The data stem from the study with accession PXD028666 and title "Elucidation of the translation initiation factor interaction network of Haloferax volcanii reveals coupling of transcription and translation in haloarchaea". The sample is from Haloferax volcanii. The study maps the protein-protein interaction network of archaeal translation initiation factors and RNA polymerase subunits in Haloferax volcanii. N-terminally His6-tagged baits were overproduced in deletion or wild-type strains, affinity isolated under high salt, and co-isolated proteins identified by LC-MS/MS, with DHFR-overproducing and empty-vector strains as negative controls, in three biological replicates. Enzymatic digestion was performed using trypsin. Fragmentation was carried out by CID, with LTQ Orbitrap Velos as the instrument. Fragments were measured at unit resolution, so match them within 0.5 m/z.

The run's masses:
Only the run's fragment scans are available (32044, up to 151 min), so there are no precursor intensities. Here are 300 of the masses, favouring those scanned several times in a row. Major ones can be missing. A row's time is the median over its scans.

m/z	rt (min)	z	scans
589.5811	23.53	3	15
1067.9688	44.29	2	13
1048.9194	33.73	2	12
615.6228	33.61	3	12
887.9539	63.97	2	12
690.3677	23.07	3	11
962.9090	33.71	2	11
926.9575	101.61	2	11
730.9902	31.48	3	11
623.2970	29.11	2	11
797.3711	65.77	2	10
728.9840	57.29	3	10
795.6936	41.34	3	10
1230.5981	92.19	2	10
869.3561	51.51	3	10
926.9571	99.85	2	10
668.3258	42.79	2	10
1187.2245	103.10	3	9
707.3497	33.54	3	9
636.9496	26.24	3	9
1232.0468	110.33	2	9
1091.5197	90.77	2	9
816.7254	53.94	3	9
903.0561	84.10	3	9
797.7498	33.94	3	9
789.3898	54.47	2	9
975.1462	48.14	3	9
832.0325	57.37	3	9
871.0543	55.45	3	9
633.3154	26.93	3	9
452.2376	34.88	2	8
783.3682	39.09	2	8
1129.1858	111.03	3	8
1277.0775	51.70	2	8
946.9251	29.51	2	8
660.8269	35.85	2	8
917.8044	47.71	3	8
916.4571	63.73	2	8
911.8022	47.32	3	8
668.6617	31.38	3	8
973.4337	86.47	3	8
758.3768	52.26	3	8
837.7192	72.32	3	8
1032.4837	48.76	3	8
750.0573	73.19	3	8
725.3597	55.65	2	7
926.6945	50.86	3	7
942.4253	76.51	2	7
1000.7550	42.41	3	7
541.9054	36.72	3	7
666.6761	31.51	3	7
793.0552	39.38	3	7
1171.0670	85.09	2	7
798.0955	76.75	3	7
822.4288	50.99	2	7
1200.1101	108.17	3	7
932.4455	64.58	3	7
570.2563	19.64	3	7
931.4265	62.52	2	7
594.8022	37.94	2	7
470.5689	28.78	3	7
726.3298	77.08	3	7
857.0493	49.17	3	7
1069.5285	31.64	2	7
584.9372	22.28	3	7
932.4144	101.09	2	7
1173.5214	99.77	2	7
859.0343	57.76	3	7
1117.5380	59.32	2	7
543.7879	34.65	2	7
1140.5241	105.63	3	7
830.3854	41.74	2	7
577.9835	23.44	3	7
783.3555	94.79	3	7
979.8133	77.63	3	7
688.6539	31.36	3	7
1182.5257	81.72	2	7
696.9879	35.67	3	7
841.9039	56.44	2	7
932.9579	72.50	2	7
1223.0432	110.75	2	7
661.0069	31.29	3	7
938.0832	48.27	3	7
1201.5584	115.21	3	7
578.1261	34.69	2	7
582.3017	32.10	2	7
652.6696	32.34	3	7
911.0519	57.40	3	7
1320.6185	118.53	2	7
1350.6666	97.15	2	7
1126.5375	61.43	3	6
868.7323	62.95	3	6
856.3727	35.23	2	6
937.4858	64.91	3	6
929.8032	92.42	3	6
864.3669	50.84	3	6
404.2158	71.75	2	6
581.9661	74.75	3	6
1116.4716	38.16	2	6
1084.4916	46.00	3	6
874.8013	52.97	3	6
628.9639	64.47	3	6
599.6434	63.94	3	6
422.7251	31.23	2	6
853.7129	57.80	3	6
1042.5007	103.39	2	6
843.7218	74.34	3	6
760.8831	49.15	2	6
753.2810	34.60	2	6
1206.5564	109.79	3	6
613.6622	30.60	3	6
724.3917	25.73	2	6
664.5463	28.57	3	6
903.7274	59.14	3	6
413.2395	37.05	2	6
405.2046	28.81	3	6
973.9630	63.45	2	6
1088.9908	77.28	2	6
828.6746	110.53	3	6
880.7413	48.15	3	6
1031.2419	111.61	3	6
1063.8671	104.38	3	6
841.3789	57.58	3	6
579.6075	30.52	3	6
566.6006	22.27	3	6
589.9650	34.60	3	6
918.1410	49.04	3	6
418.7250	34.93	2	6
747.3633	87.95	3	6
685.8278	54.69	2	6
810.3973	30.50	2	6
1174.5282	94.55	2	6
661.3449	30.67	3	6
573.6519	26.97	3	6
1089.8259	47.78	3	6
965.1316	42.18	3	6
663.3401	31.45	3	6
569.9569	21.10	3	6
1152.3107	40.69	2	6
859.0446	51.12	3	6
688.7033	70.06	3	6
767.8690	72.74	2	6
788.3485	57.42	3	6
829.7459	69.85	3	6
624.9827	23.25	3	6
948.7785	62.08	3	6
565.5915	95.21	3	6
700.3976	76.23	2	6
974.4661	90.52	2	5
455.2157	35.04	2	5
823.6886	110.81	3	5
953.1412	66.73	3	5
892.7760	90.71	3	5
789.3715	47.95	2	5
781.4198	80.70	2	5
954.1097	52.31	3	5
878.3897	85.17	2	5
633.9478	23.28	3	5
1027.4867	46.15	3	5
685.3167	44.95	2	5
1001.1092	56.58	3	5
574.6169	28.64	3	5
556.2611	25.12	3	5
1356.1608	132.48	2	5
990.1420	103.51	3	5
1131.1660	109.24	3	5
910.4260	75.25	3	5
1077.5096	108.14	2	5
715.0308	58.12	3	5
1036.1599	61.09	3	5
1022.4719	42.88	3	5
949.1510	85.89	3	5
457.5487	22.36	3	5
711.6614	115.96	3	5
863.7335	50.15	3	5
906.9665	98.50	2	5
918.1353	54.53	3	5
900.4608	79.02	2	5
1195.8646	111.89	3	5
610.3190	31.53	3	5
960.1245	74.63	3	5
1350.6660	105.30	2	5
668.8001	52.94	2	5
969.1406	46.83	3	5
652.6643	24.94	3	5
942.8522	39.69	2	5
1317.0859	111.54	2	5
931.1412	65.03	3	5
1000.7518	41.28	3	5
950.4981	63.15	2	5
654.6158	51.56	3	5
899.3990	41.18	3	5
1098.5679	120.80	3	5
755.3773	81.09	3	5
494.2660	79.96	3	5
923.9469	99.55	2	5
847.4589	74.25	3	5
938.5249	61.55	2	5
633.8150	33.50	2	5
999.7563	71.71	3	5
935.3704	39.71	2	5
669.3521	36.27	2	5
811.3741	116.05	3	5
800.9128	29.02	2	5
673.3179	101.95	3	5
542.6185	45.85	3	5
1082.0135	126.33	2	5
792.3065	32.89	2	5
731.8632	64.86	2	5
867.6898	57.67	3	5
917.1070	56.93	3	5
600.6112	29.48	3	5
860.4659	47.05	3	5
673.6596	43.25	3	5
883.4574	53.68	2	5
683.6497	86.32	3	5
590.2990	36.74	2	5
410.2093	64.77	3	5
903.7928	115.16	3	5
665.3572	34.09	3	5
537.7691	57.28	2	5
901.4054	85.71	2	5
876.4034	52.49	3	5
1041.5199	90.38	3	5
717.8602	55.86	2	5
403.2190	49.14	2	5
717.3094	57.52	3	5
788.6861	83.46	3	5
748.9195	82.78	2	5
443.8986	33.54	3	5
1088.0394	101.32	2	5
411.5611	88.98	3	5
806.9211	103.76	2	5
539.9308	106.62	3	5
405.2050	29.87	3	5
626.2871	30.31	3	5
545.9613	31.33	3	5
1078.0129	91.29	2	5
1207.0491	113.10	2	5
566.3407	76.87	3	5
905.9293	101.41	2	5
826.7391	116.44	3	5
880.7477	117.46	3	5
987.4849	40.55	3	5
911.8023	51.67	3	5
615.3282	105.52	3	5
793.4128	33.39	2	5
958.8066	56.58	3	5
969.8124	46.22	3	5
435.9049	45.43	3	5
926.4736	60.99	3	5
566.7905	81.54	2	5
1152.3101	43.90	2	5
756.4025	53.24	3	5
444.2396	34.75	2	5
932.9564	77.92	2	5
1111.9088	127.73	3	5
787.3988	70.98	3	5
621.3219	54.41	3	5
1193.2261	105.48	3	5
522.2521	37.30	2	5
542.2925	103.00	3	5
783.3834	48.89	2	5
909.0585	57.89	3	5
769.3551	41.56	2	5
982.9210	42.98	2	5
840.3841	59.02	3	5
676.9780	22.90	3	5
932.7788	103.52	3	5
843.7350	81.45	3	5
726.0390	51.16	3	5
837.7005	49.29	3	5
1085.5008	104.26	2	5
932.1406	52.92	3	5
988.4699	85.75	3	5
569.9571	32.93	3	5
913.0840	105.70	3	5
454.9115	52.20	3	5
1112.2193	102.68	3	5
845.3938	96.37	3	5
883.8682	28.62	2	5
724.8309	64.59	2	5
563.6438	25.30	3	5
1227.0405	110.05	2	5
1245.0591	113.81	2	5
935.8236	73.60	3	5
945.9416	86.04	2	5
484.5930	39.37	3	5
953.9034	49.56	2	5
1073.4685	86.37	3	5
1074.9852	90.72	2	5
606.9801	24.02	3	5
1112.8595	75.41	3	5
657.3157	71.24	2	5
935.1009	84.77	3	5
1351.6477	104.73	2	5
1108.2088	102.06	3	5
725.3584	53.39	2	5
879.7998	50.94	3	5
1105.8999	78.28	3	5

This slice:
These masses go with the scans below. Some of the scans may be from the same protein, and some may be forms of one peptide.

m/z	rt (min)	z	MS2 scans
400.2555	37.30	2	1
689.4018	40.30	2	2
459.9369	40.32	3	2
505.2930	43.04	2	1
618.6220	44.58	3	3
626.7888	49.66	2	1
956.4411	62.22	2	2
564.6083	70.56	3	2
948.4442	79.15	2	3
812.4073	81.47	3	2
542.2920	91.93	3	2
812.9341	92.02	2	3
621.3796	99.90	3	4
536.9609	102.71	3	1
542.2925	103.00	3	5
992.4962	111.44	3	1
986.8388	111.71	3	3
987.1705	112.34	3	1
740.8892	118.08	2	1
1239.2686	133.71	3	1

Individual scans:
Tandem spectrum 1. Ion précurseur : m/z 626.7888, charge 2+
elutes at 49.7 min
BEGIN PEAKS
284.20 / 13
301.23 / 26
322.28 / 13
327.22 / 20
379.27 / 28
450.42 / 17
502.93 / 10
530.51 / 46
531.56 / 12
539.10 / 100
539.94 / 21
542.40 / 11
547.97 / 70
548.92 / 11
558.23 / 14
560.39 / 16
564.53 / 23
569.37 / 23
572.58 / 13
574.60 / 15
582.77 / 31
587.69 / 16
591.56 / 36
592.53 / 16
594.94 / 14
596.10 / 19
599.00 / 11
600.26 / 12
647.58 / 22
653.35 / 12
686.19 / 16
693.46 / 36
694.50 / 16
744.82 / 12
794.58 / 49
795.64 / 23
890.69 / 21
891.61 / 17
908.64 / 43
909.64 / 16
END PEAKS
Peak identities:
y2 +FR: 322.28
y3 +G: 379.27
y4 +A: 450.42
y5 +N: 564.53
y6 +E: 693.46
y7 +T: 794.58
y8 +N: 908.64
y9++ +W: 547.97
y10++ +S: 591.56
b5: 560.39
y9-H2O++: 539.10
b3-H2O: 327.22
b5-H2O: 542.40
y6 isotope: 694.50
y7 isotope: 795.64
y8 isotope: 909.64
Leading candidate: ASWNTENAGFR
Posterior probability: 0.99
From: Elongation factor 2 (fusA, A0A558GC71)

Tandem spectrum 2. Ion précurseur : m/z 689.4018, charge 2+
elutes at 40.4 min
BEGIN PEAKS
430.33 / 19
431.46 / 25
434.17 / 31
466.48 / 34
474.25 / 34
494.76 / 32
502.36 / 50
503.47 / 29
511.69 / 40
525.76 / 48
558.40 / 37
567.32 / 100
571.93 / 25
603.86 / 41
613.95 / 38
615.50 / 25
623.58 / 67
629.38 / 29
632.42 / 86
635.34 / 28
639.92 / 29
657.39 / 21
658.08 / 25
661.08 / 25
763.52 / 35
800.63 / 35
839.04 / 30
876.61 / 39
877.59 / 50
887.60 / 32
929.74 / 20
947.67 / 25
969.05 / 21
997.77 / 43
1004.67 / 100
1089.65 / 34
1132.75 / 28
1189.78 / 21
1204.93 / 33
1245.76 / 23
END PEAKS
Peak identities:
y4: 431.46
y5 +A: 502.36
y6 +I: 615.50
b7: 763.52
b8 +I: 876.61
b9 +A: 947.67
b10 +G: 1004.67
b11 +Q: 1132.75
y12-NH3: 1245.76
b9-H2O: 929.74
Leading candidate: DAVHRALIAGQVK
Posterior probability: 0.90
From: Elongation factor 2 (fusA, A0A558GC71)

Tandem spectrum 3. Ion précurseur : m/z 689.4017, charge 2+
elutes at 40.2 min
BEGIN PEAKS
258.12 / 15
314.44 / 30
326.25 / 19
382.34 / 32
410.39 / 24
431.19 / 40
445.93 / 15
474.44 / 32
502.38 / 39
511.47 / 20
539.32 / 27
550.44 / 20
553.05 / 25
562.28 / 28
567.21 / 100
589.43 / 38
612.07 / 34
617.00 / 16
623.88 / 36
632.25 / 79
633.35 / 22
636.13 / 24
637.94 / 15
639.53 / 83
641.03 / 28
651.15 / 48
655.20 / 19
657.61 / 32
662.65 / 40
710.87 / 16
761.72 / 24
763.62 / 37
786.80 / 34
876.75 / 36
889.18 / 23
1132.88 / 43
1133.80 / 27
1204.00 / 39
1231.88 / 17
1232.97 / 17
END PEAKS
Same precursor as scan 2 and at about the same time. Recurring here: that scan's b7, b8, b11, y4 and y5.
Peak identities:
y4: 431.19
y5 +A: 502.38
y12++: 632.25
b7: 763.62
b7++: 382.34
b8 +I: 876.75
b9++ +A: 474.44
b11 +GQ: 1132.88
b11++: 567.21
b12 +V: 1231.88
b5-NH3: 562.28
a3: 258.12
b11 isotope: 1133.80
b12 isotope: 1232.97
Leading candidate: DAVHRALIAGQVK
Posterior probability: 0.99
From: Elongation factor 2 (fusA, A0A558GC71)

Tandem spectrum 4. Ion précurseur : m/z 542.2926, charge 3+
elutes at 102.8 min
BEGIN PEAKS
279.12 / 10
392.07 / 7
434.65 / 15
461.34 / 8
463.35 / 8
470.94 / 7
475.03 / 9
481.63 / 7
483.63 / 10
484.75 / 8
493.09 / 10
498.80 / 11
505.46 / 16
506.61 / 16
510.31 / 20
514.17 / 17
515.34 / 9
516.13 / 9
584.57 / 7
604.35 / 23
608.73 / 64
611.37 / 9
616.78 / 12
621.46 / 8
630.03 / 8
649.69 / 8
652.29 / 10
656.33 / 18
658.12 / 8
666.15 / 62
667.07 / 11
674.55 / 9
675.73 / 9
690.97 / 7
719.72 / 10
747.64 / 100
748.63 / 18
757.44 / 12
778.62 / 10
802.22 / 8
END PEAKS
Peak identities:
b4: 461.34
b9++: 516.13
b11++ +AI: 608.73
b12++ +D: 666.15
b13++ +Y: 747.64
b13+++: 498.80
y3-H2O: 392.07
Leading candidate: KGM(ox)KLELSQAIDYI
Posterior probability: 0.90
From: Elongation factor 2 (fusA, A0A558GC71)

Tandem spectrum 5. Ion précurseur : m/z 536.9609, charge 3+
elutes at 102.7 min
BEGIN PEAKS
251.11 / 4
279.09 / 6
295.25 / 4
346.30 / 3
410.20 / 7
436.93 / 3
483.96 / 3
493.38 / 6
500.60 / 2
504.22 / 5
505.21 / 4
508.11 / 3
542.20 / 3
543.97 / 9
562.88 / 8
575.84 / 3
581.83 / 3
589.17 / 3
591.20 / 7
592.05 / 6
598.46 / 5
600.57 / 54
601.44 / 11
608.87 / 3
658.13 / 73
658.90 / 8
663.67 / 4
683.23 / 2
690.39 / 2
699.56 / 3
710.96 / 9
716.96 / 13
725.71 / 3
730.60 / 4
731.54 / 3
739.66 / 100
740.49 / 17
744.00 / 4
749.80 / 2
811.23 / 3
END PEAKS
Compared with scan 4, the neutral mass is about 16.00 Da lighter. Shifted by that mass, divided by the ion's charge: that scan's b11++ to 600.57, b12++ to 658.13, b13++ to 739.66.
Peak identities:
y2 +YI: 295.25
y3 +D: 410.20
b10++: 543.97
b11++ +I: 600.57
b12++ +D: 658.13
b13++ +Y: 739.66
Leading candidate: KGMKLELSQAIDYI
Posterior probability: 0.90
From: Elongation factor 2 (fusA, A0A558GC71)

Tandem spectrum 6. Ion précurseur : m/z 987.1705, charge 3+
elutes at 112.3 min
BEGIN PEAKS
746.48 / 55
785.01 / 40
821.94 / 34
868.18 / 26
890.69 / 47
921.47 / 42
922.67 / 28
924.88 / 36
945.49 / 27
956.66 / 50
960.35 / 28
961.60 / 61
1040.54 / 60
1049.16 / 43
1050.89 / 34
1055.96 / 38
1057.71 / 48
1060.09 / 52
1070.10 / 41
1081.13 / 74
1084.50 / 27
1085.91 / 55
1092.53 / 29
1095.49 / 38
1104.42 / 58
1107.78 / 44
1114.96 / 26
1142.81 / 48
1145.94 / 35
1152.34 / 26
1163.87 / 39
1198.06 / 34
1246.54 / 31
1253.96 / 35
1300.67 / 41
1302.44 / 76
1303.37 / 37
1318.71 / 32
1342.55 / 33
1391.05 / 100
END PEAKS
Peak identities:
y7: 746.48
y10 +GSA: 961.60
y11 +M: 1092.53
y15++: 785.01
y23++: 1253.96
y24++ +P: 1302.44
b12: 1391.05
Leading candidate: LLEPIQNVRIDVPSEYMGSASGEIQGR isolated at M+1
Posterior probability: 0.30
Next best: LLEPIQ(deam)NVRIDVPSEYMGSASGEIQGR (prob. 0.15); LLEPIQN(deam)VRIDVPSEYMGSASGEIQGR (prob. 0.10)
From: Elongation factor 2 (fusA, A0A558GC71), if the peptide is right

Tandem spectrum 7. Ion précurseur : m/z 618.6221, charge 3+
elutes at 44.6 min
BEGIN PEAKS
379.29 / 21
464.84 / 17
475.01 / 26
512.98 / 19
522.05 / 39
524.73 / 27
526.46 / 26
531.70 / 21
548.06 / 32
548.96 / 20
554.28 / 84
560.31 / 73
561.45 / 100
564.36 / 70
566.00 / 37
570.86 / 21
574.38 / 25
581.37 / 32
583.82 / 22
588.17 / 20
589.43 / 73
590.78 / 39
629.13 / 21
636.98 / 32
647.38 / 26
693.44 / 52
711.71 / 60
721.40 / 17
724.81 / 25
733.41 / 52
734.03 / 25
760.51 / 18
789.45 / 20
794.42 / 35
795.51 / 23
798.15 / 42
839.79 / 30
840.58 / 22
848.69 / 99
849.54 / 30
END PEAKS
Compared with scan 1, this peptide measures about 601.28 Da heavier. Shared peaks include that scan's y3, y5, y6, y7 and y9++.
Peak identities:
y3 +GFR: 379.29
y5 +NA: 564.36
y6 +E: 693.44
y7 +T: 794.42
y9++ +WN: 548.06
y13++: 733.41
y14++ +E: 798.15
y15++ +T: 848.69
b8: 760.51
b11++ +WNT: 581.37
a6: 574.38
y7 isotope: 795.51
Leading candidate: SATEGRASWNTENAGFR
Posterior probability: 0.99
From: Elongation factor 2 (fusA, A0A558GC71)

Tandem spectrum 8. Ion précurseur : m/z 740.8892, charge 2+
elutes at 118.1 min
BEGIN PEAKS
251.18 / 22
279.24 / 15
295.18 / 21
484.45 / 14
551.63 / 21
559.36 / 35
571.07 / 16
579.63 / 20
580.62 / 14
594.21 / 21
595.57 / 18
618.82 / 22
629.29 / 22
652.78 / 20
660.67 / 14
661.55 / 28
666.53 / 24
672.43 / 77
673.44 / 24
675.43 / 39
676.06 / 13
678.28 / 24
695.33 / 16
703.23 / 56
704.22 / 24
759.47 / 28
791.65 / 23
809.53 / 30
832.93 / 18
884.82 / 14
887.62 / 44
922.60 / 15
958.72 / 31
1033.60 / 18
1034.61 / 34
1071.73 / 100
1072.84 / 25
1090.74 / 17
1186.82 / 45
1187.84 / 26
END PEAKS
Peak identities:
y2 +YI: 295.18
y7: 809.53
y8 +L: 922.60
b5: 559.36
b6 +L: 672.43
b7 +S: 759.47
b8 +Q: 887.62
b9 +A: 958.72
b10 +I: 1071.73
b11 +D: 1186.82
b12++ +Y: 675.43
y9-H2O: 1033.60
y9-NH3: 1034.61
y5 or b11++: 594.21
b6 isotope: 673.44
b10 isotope: 1072.84
b11 isotope: 1187.84
Leading candidate: GMKLELSQAIDYI
Posterior probability: 0.99
From: Elongation factor 2 (fusA, A0A558GC71)

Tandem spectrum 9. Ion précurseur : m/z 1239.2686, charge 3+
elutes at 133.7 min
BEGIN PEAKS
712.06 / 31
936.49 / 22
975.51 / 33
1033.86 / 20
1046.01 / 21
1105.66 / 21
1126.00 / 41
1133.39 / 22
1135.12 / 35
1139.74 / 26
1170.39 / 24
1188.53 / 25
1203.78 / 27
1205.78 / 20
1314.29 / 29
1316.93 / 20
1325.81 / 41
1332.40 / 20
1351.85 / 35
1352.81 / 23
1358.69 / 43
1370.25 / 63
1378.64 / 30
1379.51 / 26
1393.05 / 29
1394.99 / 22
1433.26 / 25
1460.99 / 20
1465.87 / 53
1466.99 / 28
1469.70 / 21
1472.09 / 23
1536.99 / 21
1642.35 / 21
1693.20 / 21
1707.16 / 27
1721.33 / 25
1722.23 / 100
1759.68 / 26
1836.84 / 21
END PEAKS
Peak identities:
y13: 1465.87
b12++: 712.06
b18++: 1033.86
b20++ +IA: 1126.00
b31++: 1721.33
y13 isotope: 1466.99
Leading candidate: RGRVDDMYQ(deam)EGDLMVIEGIAPVEEMIGFSSDVR isolated at M+1
Posterior probability: 0.35
Next best: RGRVDDMYQEGDLMVIEGIAPVEEMIGFSSDVR isolated at M+2 (prob. 0.25)
From: Elongation factor 2 (fusA, A0A558GC71), if the peptide is right

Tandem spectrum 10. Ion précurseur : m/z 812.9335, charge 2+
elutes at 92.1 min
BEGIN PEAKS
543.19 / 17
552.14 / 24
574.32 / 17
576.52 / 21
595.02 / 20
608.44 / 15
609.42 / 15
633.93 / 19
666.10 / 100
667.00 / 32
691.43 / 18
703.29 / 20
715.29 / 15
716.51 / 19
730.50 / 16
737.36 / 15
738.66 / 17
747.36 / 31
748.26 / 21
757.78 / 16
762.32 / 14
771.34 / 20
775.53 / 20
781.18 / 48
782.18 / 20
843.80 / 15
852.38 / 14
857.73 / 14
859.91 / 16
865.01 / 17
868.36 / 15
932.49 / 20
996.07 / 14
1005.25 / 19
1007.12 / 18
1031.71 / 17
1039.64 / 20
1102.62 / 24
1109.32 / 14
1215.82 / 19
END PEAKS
Against scan 8, the neutral mass is about 144.09 Da heavier. Shifted by that mass, divided by the ion's charge: that scan's b5 to 703.29 (b6 here), b8 to 1031.71 (b9 here), b9 to 1102.62 (b10 here), b10 to 1215.82 (b11 here), b12++ to 747.36 (b13++ here).
Peak identities:
b5: 574.32
b6 +E: 703.29
b9 +LSQ: 1031.71
b10 +A: 1102.62
b11 +I: 1215.82
b12++ +D: 666.10
b13++ +Y: 747.36
Leading candidate: KGM(ox)KLELSQAIDYI
Posterior probability: 0.95
From: Elongation factor 2 (fusA, A0A558GC71)

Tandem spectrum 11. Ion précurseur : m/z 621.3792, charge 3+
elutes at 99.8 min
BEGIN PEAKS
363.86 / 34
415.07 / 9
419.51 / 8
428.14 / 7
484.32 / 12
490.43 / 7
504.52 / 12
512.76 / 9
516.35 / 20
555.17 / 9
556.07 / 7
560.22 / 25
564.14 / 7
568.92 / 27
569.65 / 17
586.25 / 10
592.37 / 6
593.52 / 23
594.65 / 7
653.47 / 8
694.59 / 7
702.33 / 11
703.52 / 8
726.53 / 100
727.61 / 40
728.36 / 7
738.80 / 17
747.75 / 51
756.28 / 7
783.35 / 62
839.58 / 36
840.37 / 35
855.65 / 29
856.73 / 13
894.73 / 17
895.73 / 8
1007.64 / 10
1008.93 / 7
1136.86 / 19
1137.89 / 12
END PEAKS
Peak identities:
y4: 516.35
y6 +PI: 726.53
y6++: 363.86
y7 +E: 855.65
y13++: 747.75
y14++ +A: 783.35
y15++ +I: 839.58
b7: 653.47
b9 +KL: 894.73
b10 +L: 1007.64
b10++: 504.52
b11 +E: 1136.86
b11++: 568.92
y15+++ or b11-H2O++: 560.22
y6 isotope: 727.61
y7 isotope: 856.73
b9 isotope: 895.73
b11 isotope: 1137.89
Leading candidate: ALIAGQVKLLEPIQNVR
Posterior probability: 0.99
From: Elongation factor 2 (fusA, A0A558GC71)

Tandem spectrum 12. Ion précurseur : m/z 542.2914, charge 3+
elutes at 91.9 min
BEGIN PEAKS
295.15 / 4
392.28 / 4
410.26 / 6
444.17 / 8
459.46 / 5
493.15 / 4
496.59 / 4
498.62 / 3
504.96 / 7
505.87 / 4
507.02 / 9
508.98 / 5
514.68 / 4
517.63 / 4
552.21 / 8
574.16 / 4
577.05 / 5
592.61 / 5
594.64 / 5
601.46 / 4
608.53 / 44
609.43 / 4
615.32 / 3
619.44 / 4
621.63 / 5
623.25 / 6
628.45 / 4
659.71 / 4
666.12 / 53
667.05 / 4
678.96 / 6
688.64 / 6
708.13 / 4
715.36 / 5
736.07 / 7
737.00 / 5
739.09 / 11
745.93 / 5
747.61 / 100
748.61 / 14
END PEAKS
Same precursor as scan 4, but 11 min earlier. Shared peaks include that scan's b11++, b12++ and b13++.
Peak identities:
y2 +YI: 295.15
y3 +D: 410.26
b10++: 552.21
b11++ +I: 608.53
b12++ +D: 666.12
b13++ +Y: 747.61
Leading candidate: KGM(ox)KLELSQAIDYI
Posterior probability: 0.99
From: Elongation factor 2 (fusA, A0A558GC71)

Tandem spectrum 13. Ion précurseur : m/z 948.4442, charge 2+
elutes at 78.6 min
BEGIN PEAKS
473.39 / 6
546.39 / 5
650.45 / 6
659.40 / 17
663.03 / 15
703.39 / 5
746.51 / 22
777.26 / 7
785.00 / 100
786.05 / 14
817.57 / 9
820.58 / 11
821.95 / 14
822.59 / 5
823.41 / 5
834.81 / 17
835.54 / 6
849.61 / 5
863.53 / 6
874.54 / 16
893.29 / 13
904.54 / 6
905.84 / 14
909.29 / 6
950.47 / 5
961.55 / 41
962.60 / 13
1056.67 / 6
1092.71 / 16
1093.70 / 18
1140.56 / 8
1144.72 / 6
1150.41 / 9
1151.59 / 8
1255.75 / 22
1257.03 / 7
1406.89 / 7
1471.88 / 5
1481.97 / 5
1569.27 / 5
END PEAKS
Peak identities:
y4: 473.39
y6 +GE: 659.40
y7 +S: 746.51
y8 +A: 817.57
y9 +S: 904.54
y10 +G: 961.55
y11 +M: 1092.71
y12 +Y: 1255.75
y14 +SE: 1471.88
y15++ +P: 785.00
y16++ +V: 834.81
b11: 1150.41
y10 isotope: 962.60
b11 isotope: 1151.59
Leading candidate: IDVPSEYMGSASGEIQGR
Posterior probability: 0.99
From: Elongation factor 2 (fusA, A0A558GC71)

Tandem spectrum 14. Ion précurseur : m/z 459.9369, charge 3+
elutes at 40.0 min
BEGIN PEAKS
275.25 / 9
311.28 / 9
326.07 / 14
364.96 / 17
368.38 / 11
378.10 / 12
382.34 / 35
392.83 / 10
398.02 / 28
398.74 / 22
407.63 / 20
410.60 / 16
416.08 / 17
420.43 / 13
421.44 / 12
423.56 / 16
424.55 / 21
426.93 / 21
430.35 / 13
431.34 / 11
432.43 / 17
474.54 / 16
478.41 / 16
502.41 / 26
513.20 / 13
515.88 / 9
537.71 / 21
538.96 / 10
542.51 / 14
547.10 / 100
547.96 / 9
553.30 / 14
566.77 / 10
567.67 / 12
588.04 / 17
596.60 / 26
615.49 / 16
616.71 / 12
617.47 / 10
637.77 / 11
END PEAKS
The same neutral mass as scan 3, in a different charge state and at about the same time. Shared peaks include that scan's b7++, b9++ and y5.
Peak identities:
y5: 502.41
y6 +I: 615.49
y9++ +RAL: 478.41
y10++ +H: 547.10
y11++ +V: 596.60
b7++: 382.34
b9++ +IA: 474.54
Leading candidate: DAVHRALIAGQVK
Posterior probability: 0.99
From: Elongation factor 2 (fusA, A0A558GC71)

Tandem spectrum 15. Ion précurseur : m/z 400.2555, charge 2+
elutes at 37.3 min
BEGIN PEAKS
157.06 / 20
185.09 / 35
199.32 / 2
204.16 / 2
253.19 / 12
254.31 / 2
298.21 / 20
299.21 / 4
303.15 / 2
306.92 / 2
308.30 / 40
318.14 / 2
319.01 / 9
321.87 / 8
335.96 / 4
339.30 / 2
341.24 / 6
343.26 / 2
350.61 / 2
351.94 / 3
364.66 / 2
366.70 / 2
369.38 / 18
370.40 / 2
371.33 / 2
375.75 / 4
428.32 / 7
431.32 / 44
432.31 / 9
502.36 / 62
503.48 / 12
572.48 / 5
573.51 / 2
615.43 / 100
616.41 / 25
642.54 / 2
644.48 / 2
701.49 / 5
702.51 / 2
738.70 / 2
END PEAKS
Compared with scan 3, the neutral mass is about 578.29 Da lighter. Shared peaks include that scan's y4 and y5. Moved by the same mass: that scan's b7 to 185.09 (b2 here), b8 to 298.21 (b3 here).
Peak identities:
y4: 431.32
y5 +A: 502.36
y6 +I: 615.43
y6++: 308.30
b2 +AL: 185.09
b3 +I: 298.21
b4 +A: 369.38
a2: 157.06
b4 isotope: 370.40
y4 isotope: 432.31
y5 isotope: 503.48
y6 isotope: 616.41
Leading candidate: ALIAGQVK
Posterior probability: 0.99
From: Elongation factor 2 (fusA, A0A558GC71)

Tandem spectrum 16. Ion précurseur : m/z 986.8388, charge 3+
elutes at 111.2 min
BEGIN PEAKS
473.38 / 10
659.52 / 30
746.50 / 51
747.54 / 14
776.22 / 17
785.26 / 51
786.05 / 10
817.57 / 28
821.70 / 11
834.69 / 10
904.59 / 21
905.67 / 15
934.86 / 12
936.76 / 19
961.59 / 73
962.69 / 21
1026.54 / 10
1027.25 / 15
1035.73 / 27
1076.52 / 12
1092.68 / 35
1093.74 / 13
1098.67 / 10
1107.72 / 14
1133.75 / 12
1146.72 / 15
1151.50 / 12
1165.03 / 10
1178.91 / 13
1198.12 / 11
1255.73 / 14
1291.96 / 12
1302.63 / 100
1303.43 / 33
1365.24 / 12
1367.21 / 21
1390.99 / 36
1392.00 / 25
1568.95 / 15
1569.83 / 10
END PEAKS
Relative to scan 13, the neutral mass is about 1062.62 Da heavier. The peaks in common include that scan's y7, y8, y9, y10, y11, y12, y15++ and y16++.
Peak identities:
y4: 473.38
y6 +GE: 659.52
y7 +S: 746.50
y8 +A: 817.57
y9 +S: 904.59
y10 +G: 961.59
y11 +M: 1092.68
y12 +Y: 1255.73
y15 +PSE: 1568.95
y15++: 785.26
y16++ +V: 834.69
y19++ +RID: 1026.54
y20++ +V: 1076.52
y24++: 1302.63
b11: 1291.96
b12 +V: 1390.99
y15-H2O++: 776.22
a9: 1035.73
y7 isotope: 747.54
y9 isotope: 905.67
y10 isotope: 962.69
y11 isotope: 1093.74
b12 isotope: 1392.00
y15 isotope: 1569.83
Leading candidate: LLEPIQNVRIDVPSEYMGSASGEIQGR
Posterior probability: 0.99
From: Elongation factor 2 (fusA, A0A558GC71)

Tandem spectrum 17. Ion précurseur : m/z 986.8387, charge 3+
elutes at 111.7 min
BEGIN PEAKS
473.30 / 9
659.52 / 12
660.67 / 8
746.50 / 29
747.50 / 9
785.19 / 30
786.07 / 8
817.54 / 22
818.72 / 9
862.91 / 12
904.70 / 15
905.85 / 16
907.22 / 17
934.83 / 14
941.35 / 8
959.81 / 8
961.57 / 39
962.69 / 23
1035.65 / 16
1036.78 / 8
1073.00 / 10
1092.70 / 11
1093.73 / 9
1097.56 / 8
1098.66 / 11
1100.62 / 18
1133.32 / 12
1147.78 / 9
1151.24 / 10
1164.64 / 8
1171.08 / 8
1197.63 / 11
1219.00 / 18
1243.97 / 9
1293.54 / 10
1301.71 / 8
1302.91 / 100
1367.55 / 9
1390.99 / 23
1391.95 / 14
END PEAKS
The same precursor as scan 16 and at about the same time. Shared peaks include that scan's y4, y6, y7, y8, y9, y10, y11 and y15++.
Peak identities:
y4: 473.30
y6 +GE: 659.52
y7 +S: 746.50
y8 +A: 817.54
y9 +S: 904.70
y10 +G: 961.57
y11 +M: 1092.70
y15++: 785.19
y21++: 1133.32
b12: 1390.99
b23++: 1243.97
y7 isotope: 747.50
y8 isotope: 818.72
y10 isotope: 962.69
y11 isotope: 1093.73
b12 isotope: 1391.95
Leading candidate: LLEPIQNVRIDVPSEYMGSASGEIQGR
Posterior probability: 0.90
From: Elongation factor 2 (fusA, A0A558GC71)

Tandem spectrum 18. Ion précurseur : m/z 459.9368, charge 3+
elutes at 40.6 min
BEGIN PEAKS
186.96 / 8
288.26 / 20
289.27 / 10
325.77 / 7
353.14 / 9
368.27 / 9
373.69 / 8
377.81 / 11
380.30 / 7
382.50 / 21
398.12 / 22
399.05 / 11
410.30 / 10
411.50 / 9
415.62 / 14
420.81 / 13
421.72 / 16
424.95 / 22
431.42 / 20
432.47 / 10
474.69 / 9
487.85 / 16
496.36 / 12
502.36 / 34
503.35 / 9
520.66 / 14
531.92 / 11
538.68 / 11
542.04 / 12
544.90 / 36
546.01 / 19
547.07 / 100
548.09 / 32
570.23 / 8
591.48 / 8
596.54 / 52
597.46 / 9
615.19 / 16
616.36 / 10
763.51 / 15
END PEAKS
The same neutral mass as scan 3, at another charge and at about the same time. Shared peaks include scan 3's b7, b7++, b9++, y4 and y5.
Peak identities:
y4: 431.42
y5 +A: 502.36
y10++: 547.07
y11++ +V: 596.54
y11+++: 398.12
b2 +DA: 186.96
b6++: 325.77
b7 +L: 763.51
b7++: 382.50
b9++ +IA: 474.69
y5 isotope: 503.35
Leading candidate: DAVHRALIAGQVK
Posterior probability: 0.99
From: Elongation factor 2 (fusA, A0A558GC71)

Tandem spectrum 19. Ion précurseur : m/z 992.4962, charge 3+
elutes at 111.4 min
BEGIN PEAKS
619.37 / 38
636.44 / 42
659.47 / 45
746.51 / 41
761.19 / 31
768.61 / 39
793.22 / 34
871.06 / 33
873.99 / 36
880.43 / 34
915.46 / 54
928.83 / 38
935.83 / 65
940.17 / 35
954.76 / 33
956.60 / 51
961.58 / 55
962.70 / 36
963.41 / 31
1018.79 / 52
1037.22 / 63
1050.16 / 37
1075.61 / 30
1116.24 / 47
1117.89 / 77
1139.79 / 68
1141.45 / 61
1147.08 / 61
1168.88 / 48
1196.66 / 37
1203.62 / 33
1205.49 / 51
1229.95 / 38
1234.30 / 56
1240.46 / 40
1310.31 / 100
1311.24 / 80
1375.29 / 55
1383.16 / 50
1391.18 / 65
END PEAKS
Peak identities:
y6: 659.47
y7 +S: 746.51
y10 +GSA: 961.58
y15++: 793.22
y18++ +IDV: 956.60
y25++: 1375.29
y10 isotope: 962.70
Leading candidate: LLEPIQN(deam)VRIDVPSEYM(ox)GSASGEIQGR
Posterior probability: 0.45
Next best: LLEPIQ(deam)NVRIDVPSEYM(ox)GSASGEIQGR (prob. 0.20)
From: Elongation factor 2 (fusA, A0A558GC71), if the peptide is right

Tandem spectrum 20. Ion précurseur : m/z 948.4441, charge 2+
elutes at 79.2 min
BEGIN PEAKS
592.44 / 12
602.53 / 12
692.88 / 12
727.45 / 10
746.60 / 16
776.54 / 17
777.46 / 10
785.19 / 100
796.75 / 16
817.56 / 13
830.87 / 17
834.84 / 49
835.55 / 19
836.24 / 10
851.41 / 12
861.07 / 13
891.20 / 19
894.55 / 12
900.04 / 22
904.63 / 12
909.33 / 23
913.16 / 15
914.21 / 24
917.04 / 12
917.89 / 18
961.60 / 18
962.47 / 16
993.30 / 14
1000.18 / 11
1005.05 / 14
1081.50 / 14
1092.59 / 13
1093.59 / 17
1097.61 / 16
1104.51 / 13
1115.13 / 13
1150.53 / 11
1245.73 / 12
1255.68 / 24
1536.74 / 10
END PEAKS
The same precursor as scan 13. The peaks in common include scan 13's y7, y8, y9, y10, y11, y12, y15++ and y16++.
Peak identities:
y5: 602.53
y7 +SG: 746.60
y8 +A: 817.56
y9 +S: 904.63
y10 +G: 961.60
y11 +M: 1092.59
y12 +Y: 1255.68
y13++ +E: 692.88
y15++ +PS: 785.19
y16++ +V: 834.84
b11: 1150.53
b15: 1536.74
Leading candidate: IDVPSEYMGSASGEIQGR
Posterior probability: 0.99
From: Elongation factor 2 (fusA, A0A558GC71)

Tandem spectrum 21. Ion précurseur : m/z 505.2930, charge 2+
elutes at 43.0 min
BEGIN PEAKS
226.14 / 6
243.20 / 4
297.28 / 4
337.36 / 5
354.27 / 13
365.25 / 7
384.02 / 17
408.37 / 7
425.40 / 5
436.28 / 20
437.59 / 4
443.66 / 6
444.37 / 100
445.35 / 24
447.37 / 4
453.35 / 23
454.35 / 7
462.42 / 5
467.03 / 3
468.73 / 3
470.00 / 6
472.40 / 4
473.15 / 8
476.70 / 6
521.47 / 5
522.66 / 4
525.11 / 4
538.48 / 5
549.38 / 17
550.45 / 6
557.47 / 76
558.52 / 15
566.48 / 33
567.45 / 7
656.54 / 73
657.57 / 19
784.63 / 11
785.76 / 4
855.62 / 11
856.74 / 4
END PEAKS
Peak identities:
y4: 444.37
y5 +I: 557.47
y6 +V: 656.54
y7 +Q: 784.63
y8 +A: 855.62
b3 +GPA: 226.14
b4 +Q: 354.27
b5 +V: 453.35
b6 +I: 566.48
y7-H2O++: 384.02
b4-NH3: 337.36
b5-NH3: 436.28
b6-NH3: 549.38
a5: 425.40
a6: 538.48
y4 isotope: 445.35
b5 isotope: 454.35
b6-NH3 isotope: 550.45
y5 isotope: 558.52
b6 isotope: 567.45
y6 isotope: 657.57
y7 isotope: 785.76
y8 isotope: 856.74
Leading candidate: GPAQVIPATR
Posterior probability: 0.99
From: Elongation factor 2 (fusA, A0A558GC71)

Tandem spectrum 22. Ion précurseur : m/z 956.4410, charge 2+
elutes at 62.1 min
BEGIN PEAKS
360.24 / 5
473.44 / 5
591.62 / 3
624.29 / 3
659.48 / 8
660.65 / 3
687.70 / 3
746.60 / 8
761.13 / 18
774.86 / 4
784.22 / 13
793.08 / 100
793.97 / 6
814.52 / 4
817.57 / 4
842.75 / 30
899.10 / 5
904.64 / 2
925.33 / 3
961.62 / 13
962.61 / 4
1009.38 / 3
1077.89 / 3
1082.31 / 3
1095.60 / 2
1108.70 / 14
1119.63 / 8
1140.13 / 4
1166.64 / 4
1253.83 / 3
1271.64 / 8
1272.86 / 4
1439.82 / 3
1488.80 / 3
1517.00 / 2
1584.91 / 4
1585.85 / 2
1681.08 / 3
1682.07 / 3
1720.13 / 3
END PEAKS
Against scan 13, the neutral mass is about 15.99 Da heavier. Recurring here: scan 13's y4, y6, y7, y8, y9 and y10. Shifted by that mass, divided by the ion's charge: scan 13's b11 to 1166.64, y11 to 1108.70, y12 to 1271.64, y15++ to 793.08, y16++ to 842.75.
Peak identities:
y3 +QGR: 360.24
y4 +I: 473.44
y6 +GE: 659.48
y7 +S: 746.60
y8 +A: 817.57
y9 +S: 904.64
y10 +G: 961.62
y11 +M(ox): 1108.70
y12 +Y: 1271.64
y15 +PSE: 1584.91
y15++: 793.08
y16++ +V: 842.75
b10: 1095.60
b11 +A: 1166.64
b14 +SGE: 1439.82
b16 +IQ: 1681.08
y15-H2O++: 784.22
y6 isotope: 660.65
y10 isotope: 962.61
y15 isotope: 1585.85
b16 isotope: 1682.07
Leading candidate: IDVPSEYM(ox)GSASGEIQGR
Posterior probability: 0.99
From: Elongation factor 2 (fusA, A0A558GC71)

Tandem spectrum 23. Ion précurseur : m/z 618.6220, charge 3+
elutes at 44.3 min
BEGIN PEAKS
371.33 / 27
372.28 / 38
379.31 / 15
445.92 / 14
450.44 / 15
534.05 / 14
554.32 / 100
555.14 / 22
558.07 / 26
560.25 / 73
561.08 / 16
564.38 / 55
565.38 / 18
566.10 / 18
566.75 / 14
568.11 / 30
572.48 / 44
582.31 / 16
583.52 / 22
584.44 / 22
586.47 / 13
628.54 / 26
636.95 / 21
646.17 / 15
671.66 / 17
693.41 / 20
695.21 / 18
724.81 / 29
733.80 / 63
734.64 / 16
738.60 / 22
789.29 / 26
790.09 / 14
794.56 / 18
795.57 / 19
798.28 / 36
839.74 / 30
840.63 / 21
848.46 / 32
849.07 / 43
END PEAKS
Same precursor as scan 7 and at about the same time. Shared peaks include that scan's y3, y5, y6, y7, y13++, y14++ and y15++.
Peak identities:
y3 +GFR: 379.31
y4 +A: 450.44
y5 +N: 564.38
y6 +E: 693.41
y7 +T: 794.56
y13++: 733.80
y14++ +E: 798.28
y15++ +T: 848.46
b12++: 646.17
b14++ +NA: 738.60
b11-H2O++: 572.48
b12-H2O++: 636.95
y5 isotope: 565.38
Leading candidate: SATEGRASWNTENAGFR
Posterior probability: 0.99
From: Elongation factor 2 (fusA, A0A558GC71)

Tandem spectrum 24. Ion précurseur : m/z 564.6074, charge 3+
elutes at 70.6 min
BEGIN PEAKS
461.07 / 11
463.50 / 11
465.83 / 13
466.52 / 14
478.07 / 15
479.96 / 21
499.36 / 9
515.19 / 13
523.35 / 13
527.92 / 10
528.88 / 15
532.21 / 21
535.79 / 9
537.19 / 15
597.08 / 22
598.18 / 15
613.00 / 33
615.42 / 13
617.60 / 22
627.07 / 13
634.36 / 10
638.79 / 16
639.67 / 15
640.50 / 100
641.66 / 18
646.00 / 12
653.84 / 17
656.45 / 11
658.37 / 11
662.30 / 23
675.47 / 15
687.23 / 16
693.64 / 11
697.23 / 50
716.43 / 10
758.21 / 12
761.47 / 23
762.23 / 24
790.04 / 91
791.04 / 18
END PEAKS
Peak identities:
y7++: 465.83
y8++ +D: 523.35
y10++ +SM(ox): 640.50
y11++ +I: 697.23
y12++ +E: 761.47
y13++ +G: 790.04
b7: 762.23
Leading candidate: LGEISM(ox)DMPELERR
Posterior probability: 0.95
From: Elongation factor 2 (fusA, A0A558GC71)

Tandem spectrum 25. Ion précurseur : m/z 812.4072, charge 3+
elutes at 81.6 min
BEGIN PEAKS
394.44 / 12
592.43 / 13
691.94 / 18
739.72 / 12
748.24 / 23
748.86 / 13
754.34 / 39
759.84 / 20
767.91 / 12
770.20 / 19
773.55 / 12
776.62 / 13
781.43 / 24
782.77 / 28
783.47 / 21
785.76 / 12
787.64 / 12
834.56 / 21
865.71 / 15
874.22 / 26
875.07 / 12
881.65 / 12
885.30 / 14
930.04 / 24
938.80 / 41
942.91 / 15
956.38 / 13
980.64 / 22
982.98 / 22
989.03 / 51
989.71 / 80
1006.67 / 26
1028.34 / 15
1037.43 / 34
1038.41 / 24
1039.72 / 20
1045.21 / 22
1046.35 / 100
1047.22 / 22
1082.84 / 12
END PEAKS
Peak identities:
y8: 989.71
y13++: 781.43
y17++: 989.03
y18++ +N: 1046.35
y19+++ +W: 759.84
b8: 874.22
y7-NH3: 885.30
y16++ or b17++: 938.80
b8 isotope: 875.07
Leading candidate: ASWNTENAGFRVLSDNLQREK
Posterior probability: 0.90
From: Elongation factor 2 (fusA, A0A558GC71)

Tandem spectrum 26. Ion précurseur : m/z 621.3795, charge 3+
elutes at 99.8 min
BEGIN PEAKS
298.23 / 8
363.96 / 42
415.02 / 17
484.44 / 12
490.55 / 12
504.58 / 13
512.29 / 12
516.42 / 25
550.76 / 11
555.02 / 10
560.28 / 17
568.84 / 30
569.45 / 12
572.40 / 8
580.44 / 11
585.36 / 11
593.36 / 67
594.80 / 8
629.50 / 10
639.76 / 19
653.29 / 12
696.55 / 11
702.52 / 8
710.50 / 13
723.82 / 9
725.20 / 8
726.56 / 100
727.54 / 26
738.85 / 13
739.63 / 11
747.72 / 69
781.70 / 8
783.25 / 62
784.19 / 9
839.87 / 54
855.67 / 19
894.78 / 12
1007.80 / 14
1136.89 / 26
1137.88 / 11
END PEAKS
The same precursor as scan 11 and at about the same time. The peaks in common include that scan's b11++, y4, y6, y6++, y7, y13++, y14++ and y15++.
Peak identities:
y4: 516.42
y5 +I: 629.50
y6 +P: 726.56
y6++: 363.96
y7 +E: 855.67
y13++: 747.72
y14++ +A: 783.25
y15++ +I: 839.87
b3 +ALI: 298.23
b8: 781.70
b9 +L: 894.78
b10 +L: 1007.80
b10++: 504.58
b11 +E: 1136.89
b11++: 568.84
y15+++ or b11-H2O++: 560.28
y6 isotope: 727.54
b11 isotope: 1137.88
Leading candidate: ALIAGQVKLLEPIQNVR
Posterior probability: 0.99
From: Elongation factor 2 (fusA, A0A558GC71)

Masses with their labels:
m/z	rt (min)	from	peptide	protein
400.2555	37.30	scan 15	ALIAGQVK	fusA
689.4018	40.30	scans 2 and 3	DAVHRALIAGQVK	fusA
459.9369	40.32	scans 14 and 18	DAVHRALIAGQVK	fusA
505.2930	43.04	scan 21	GPAQVIPATR	fusA
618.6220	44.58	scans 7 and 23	SATEGRASWNTENAGFR	fusA
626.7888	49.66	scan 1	ASWNTENAGFR	fusA
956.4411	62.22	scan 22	IDVPSEYM(ox)GSASGEIQGR	fusA
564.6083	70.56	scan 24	LGEISM(ox)DMPELERR	fusA
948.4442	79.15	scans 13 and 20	IDVPSEYMGSASGEIQGR	fusA
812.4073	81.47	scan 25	ASWNTENAGFRVLSDNLQREK	fusA
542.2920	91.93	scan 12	KGM(ox)KLELSQAIDYI	fusA
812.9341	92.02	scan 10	KGM(ox)KLELSQAIDYI	fusA
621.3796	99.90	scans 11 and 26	ALIAGQVKLLEPIQNVR	fusA
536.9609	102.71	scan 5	KGMKLELSQAIDYI	fusA
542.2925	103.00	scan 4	KGM(ox)KLELSQAIDYI	fusA
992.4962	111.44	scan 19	LLEPIQN(deam)VRIDVPSEYM(ox)GSASGEIQGR (only a guess)	fusA, if the peptide is right
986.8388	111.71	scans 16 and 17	LLEPIQNVRIDVPSEYMGSASGEIQGR	fusA
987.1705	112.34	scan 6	LLEPIQNVRIDVPSEYMGSASGEIQGR isolated at M+1 (only a guess)	fusA, if the peptide is right
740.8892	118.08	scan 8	GMKLELSQAIDYI	fusA
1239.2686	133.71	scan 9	RGRVDDMYQ(deam)EGDLMVIEGIAPVEEMIGFSSDVR isolated at M+1 (only a guess)	fusA, if the peptide is right

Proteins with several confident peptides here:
- Scans 1, 2, 3, 4, 5, 7, 8, 10, 11, 12, 13, 14, 15, 16, 17, 18, 20, 21, 22, 23, 24, 25 and 26: 12 peptides of Elongation factor 2 (fusA, A0A558GC71). These scans cover residues 504-517, 597-646, 680-706 and 714-727 of its 727 residues. Scans 6, 9 and 19 may belong here too.